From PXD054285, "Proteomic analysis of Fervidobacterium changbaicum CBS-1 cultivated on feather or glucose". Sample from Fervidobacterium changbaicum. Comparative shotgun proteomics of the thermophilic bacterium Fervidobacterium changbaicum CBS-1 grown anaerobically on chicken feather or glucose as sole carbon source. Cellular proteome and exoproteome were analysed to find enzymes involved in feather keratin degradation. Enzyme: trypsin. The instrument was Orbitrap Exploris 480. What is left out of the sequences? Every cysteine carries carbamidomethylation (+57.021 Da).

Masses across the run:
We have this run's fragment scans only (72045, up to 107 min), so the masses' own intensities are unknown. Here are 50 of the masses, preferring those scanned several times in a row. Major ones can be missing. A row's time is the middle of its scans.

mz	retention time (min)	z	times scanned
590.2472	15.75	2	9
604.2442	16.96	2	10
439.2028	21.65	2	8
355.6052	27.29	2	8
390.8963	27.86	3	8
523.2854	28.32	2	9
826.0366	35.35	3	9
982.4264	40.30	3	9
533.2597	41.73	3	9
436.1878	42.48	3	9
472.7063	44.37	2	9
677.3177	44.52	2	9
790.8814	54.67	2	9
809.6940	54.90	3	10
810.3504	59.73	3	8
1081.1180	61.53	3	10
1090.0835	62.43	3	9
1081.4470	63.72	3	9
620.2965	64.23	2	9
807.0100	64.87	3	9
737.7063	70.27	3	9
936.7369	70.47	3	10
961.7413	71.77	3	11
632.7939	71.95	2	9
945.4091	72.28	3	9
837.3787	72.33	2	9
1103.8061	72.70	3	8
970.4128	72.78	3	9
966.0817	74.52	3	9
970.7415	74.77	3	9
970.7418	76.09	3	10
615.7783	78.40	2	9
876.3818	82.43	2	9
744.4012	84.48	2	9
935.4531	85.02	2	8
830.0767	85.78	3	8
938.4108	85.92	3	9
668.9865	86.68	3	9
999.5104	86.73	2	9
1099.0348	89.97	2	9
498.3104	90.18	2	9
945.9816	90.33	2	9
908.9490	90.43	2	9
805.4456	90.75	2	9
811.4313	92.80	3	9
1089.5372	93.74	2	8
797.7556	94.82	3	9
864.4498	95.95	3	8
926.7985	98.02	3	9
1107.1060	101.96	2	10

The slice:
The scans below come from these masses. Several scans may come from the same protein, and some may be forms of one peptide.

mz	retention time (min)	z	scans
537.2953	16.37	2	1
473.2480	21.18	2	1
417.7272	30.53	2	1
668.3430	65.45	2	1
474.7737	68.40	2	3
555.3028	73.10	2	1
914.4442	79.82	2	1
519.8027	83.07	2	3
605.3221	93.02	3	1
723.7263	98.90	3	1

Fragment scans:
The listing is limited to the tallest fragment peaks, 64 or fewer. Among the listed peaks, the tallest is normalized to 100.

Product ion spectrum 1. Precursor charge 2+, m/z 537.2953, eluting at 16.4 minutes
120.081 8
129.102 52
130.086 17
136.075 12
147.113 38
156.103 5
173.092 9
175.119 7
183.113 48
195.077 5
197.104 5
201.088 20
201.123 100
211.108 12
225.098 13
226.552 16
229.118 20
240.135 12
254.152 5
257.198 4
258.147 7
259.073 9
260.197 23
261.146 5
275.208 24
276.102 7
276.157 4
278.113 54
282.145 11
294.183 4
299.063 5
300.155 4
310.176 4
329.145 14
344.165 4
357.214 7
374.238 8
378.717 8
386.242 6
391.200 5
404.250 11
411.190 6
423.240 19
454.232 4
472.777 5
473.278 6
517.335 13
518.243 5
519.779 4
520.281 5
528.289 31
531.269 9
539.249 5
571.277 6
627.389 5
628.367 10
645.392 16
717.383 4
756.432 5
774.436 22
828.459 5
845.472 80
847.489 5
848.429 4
Rank 1: EVAEQLEKK
Probability correct: 99%
From: DegV family protein (CBS1_00640, A0ABX5QPT9)
Ion assignments: y1-H2O 129.10; y1-NH3 130.09; y1 147.11; int. AE-CO 173.09; int. AE 201.09; a2 201.12; b2-H2O 211.11; b2 229.12; int. EK-H2O 240.14; y2-H2O 257.20; int. EK 258.15; y2 275.21; b3-H2O 282.15; b3 300.16; int. AEQ 329.15; y6-H2O++ 378.72; y3-H2O 386.24; y3 404.25; b4-H2O 411.19; y7++ 423.24; y8++ 472.78; y8++ isotope 473.28; y4 517.34; parent-H2O++ 528.29; b5-H2O 539.25; y5-NH3 628.37; y5 645.39; y6-H2O 756.43; y6 774.44; y7 845.47

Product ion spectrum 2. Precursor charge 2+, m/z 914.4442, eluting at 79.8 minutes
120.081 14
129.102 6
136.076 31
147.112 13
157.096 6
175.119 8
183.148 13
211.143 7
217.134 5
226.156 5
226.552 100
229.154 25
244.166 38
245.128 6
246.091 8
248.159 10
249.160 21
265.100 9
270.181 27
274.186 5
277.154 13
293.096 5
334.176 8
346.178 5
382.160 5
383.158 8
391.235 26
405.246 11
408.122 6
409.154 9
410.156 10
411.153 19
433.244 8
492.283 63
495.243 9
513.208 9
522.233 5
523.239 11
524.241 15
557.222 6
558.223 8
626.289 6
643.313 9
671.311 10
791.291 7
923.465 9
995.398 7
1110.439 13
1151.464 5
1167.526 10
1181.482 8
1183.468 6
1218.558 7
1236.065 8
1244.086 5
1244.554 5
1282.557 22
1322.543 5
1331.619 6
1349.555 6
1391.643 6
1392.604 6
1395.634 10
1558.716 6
Rank 1: VGIYIDDEGNM(+15.99)IPFTK
Probability correct: 99%
From: DegV family protein (CBS1_00640, A0ABX5QPT9)
Ion assignments: F immonium 120.08; a2 129.10; Y immonium 136.08; y1 147.11; b2 157.10; y2 248.16; b3 270.18; int. GIY 334.18; int. PFT 346.18; a4 405.25; b4 433.24; y4 492.28; y8 923.47; y10 1167.53; y11-CH4SO 1218.56; y11 1282.56; y12 1395.63; y13 1558.72

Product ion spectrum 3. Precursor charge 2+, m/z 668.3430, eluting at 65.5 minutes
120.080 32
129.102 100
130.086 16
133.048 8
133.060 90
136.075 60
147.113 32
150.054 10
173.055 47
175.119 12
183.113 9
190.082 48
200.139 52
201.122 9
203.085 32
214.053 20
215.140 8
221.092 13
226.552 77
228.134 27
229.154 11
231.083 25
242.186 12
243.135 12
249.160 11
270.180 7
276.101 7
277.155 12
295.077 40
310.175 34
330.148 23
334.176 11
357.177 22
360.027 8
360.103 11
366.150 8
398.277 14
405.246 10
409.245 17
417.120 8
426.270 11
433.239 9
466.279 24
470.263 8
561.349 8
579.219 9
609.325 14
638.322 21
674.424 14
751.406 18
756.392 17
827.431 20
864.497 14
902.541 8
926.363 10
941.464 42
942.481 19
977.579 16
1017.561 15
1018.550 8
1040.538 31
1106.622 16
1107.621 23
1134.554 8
Rank 1: IKVGIYIDDEGN
Probability correct: 99%
From: DegV family protein (CBS1_00640, A0ABX5QPT9)
Ion assignments: y1 133.06; Y immonium 136.08; y2-NH3 173.06; y2 190.08; b2 242.19; int. VGI 270.18; int. GIY 334.18; int. DDE 360.10; b4 398.28; b6 674.42; b8 902.54; b9 1017.56

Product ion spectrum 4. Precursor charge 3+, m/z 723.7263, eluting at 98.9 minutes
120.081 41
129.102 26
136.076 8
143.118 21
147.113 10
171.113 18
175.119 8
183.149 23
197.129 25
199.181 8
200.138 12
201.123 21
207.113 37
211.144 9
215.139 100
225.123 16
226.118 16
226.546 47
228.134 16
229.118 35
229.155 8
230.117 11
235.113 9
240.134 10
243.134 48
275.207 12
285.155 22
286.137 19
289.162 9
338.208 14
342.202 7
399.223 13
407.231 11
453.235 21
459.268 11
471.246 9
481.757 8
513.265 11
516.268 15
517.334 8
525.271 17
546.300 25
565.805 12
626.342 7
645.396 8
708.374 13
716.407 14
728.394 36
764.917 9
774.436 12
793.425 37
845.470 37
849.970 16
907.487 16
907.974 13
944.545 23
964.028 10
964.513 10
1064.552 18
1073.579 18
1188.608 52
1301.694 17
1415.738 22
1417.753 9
Against scan 1, the neutral mass is about 1095.58 Da heavier. Shared peaks include scan 1's y1, y2, y4, y5, y6 and y7.
Rank 1: ELLDLGLNLDEVAEQLEKK
Probability correct: 99%
From: DegV family protein (CBS1_00640, A0ABX5QPT9)
Ion assignments: y1-H2O 129.10; int. LG-CO 143.12; y1 147.11; int. LG 171.11; int. LN-CO 200.14; int. LD-CO 201.12; a2 215.14; b2-H2O 225.12; int. LN 228.13; int. LD 229.12; b2 243.13; y2 275.21; int. GLN 285.16; b3-H2O 338.21; int. LLD 342.20; int. LDLG 399.22; b4-H2O 453.24; b4 471.25; y4 517.33; y5 645.40; y12++ 708.37; y13++ 764.92; y6 774.44; y14++ 793.43; y7 845.47; y15++ 849.97; y16++ 907.49; y8 944.55; y17++ 964.03; y9 1073.58; y10 1188.61; y11 1301.69; y12 1415.74

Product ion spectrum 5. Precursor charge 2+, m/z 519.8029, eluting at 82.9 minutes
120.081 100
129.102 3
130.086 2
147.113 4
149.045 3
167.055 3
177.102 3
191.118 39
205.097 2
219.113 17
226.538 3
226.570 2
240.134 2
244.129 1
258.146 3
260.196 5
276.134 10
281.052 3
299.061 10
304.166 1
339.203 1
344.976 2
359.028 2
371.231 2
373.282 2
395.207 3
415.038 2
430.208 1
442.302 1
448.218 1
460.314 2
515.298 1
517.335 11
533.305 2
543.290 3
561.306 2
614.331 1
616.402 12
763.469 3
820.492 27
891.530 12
Rank 1: FAGFVGSLLK
Probability correct: 99%
From: DegV family protein (CBS1_00640, A0ABX5QPT9)
Ion assignments: F immonium 120.08; y1-H2O 129.10; y1-NH3 130.09; y1 147.11; int. GF-CO 177.10; a2 191.12; int. GF 205.10; b2 219.11; int. GSL-H2O 240.13; int. VGS 244.13; int. GSL 258.15; y2 260.20; b3 276.13; int. GFV 304.17; int. GSLL 371.23; y3 373.28; y4-H2O 442.30; y4 460.31; y5 517.34; y6 616.40; y7 763.47; y8 820.49; y9 891.53

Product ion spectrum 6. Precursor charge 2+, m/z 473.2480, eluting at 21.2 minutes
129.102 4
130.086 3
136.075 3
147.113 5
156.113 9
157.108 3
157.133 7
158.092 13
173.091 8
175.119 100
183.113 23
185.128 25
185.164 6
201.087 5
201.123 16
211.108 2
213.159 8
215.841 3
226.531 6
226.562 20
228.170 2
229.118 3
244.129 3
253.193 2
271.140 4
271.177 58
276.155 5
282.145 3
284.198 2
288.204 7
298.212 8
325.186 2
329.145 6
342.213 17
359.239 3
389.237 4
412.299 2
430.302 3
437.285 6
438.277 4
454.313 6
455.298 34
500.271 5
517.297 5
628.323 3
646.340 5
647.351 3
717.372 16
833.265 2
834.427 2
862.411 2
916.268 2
Against scan 1, this peptide measures about 128.09 Da lighter. Shared peaks include scan 1's b2 and y1. Shifted by that mass: scan 1's y3 to 276.16 (y2 here), y4 to 389.24 (y3 here), y5 to 517.30 (y4 here), y6 to 646.34 (y5 here), y7 to 717.37 (y6 here).
Rank 1: EVAEQLEK
Probability correct: 99%
From: DegV family protein (CBS1_00640, A0ABX5QPT9)
Ion assignments: y1-H2O 129.10; y1-NH3 130.09; y1 147.11; a2 201.12; b2-H2O 211.11; b2 229.12; y2 276.16; b3-H2O 282.15; y3 389.24; y4-NH3 500.27; y4 517.30; y5-H2O 628.32; y5 646.34; y6 717.37

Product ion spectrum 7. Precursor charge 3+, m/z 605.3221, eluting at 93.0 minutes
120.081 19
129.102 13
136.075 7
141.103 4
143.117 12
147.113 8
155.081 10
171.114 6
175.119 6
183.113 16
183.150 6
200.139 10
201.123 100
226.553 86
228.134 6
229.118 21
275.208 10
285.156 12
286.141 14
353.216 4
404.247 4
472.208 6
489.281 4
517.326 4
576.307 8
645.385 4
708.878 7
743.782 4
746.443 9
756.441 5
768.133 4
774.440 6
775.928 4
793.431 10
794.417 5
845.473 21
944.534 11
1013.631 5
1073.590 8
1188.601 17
Relative to scan 4, the neutral mass is about 355.21 Da lighter. The peaks in common include that scan's y4, y5, y6, y7, y8, y9, y10 and y14++.
Rank 1: DLGLNLDEVAEQLEKK
Probability correct: 99%
From: DegV family protein (CBS1_00640, A0ABX5QPT9)
Ion assignments: y1-H2O 129.10; int. LG-CO 143.12; y1 147.11; int. LG 171.11; int. LN-CO 200.14; a2 201.12; int. LN 228.13; b2 229.12; y2 275.21; int. GLN 285.16; b3 286.14; y3 404.25; y4 517.33; y5 645.39; y6 774.44; y14++ 793.43; y7 845.47; y8 944.53; y9 1073.59; y10 1188.60

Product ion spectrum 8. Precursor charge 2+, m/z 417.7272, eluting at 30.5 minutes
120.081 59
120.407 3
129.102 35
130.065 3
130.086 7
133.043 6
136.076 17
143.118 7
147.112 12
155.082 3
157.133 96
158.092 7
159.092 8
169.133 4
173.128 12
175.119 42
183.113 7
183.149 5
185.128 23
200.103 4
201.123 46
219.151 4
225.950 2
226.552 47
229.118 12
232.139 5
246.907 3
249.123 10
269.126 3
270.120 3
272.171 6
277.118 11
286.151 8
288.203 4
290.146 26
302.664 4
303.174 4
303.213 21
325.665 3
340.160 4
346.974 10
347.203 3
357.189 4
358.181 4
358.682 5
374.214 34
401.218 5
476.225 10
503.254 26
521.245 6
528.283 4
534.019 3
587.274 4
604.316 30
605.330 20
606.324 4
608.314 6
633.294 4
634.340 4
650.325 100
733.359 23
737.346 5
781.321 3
Rank 1: AIFEAQR
Probability correct: 80%
Lower-ranked matches: none of these (20%)
Ion assignments: F immonium 120.08; a2 157.13; y1-NH3 158.09; y1 175.12; b2 185.13; int. AQ 200.10; int. FE-CO 249.12; int. FE 277.12; y2-NH3 286.15; y2 303.17; y5++ 325.67; y3-NH3 357.19; y3 374.21; y4 503.25; y5-NH3 633.29; y5 650.33

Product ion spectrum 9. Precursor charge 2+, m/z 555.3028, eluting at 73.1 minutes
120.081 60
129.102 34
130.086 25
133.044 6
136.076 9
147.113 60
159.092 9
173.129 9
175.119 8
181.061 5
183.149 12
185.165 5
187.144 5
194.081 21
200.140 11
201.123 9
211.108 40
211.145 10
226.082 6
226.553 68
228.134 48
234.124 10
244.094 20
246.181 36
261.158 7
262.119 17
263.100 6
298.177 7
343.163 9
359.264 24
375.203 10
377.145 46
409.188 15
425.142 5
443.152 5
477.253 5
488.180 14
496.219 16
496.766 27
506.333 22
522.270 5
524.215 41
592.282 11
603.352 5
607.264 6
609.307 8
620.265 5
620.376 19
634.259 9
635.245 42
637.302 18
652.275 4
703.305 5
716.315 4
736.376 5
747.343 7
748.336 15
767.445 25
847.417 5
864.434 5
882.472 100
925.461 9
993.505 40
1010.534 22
Rank 1: VQDFNFLVK
Probability correct: 99%
From: DegV family protein (CBS1_00640, A0ABX5QPT9)
Ion assignments: F immonium 120.08; y1-H2O 129.10; y1-NH3 130.09; y1 147.11; a2 200.14; b2-NH3 211.11; b2 228.13; int. FN-CO 234.12; int. QD 244.09; y2 246.18; int. FL 261.16; int. FN 262.12; b3 343.16; y3 359.26; int. NFL 375.20; int. DFN 377.15; int. FNF 409.19; y8-H2O++ 496.77; y4 506.33; int. FNFL 522.27; int. DFNF 524.22; y5-NH3 603.35; y5 620.38; y6 767.45; b7 864.43; y7 882.47; y8-NH3 993.51; y8 1010.53

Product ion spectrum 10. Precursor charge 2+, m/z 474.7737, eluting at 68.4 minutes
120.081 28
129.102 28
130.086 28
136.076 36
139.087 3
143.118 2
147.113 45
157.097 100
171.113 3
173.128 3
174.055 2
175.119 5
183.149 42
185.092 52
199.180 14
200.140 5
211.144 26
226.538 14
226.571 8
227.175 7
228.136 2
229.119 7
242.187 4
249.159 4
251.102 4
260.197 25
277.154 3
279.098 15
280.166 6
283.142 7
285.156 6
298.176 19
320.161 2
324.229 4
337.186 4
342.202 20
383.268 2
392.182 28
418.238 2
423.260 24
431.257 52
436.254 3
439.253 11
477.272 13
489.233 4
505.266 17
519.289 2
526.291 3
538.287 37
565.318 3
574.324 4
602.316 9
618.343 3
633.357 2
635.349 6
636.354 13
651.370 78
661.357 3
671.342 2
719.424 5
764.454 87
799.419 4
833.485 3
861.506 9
Rank 1: SPLIDYLK
Probability correct: 99%
From: Site-2 protease family protein (CBS1_04860, A0ABX5QRZ9)
Ion assignments: y1-H2O 129.10; y1-NH3 130.09; Y immonium 136.08; y1 147.11; a2 157.10; int. PL-CO 183.15; b2 185.09; int. LI-CO 199.18; int. PL 211.14; int. LI 227.18; int. ID 229.12; y2-H2O 242.19; int. YL-CO 249.16; int. DY-CO 251.10; y2 260.20; int. YL 277.15; int. DY 279.10; b3-H2O 280.17; b3 298.18; int. PLI 324.23; int. LID 342.20; int. IDY 392.18; y3 423.26; y7++ 431.26; int. PLID 439.25; int. LIDY 505.27; b5 526.29; y4 538.29; int. PLIDY 602.32; y5-H2O 633.36; y5 651.37; b6-H2O 671.34; y6 764.45; y7 861.51

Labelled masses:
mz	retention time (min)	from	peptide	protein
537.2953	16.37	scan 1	EVAEQLEKK	DegV family protein (A0ABX5QPT9)
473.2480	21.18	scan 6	EVAEQLEK	DegV family protein (A0ABX5QPT9)
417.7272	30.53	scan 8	AIFEAQR (uncertain)	-
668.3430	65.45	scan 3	IKVGIYIDDEGN	DegV family protein (A0ABX5QPT9)
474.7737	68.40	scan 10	SPLIDYLK	Site-2 protease family protein (A0ABX5QRZ9)
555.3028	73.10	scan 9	VQDFNFLVK	DegV family protein (A0ABX5QPT9)
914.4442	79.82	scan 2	VGIYIDDEGNM(+15.99)IPFTK	DegV family protein (A0ABX5QPT9)
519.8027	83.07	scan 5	FAGFVGSLLK	DegV family protein (A0ABX5QPT9)
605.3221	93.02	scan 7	DLGLNLDEVAEQLEKK	DegV family protein (A0ABX5QPT9)
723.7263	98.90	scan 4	ELLDLGLNLDEVAEQLEKK	DegV family protein (A0ABX5QPT9)

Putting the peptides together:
- Scans 1, 2, 3, 4, 5, 6, 7 and 9: 8 peptides of DegV family protein (CBS1_00640, A0ABX5QPT9). These scans cover residues 139-157, 169-177 and 184-211 of its 291 residues.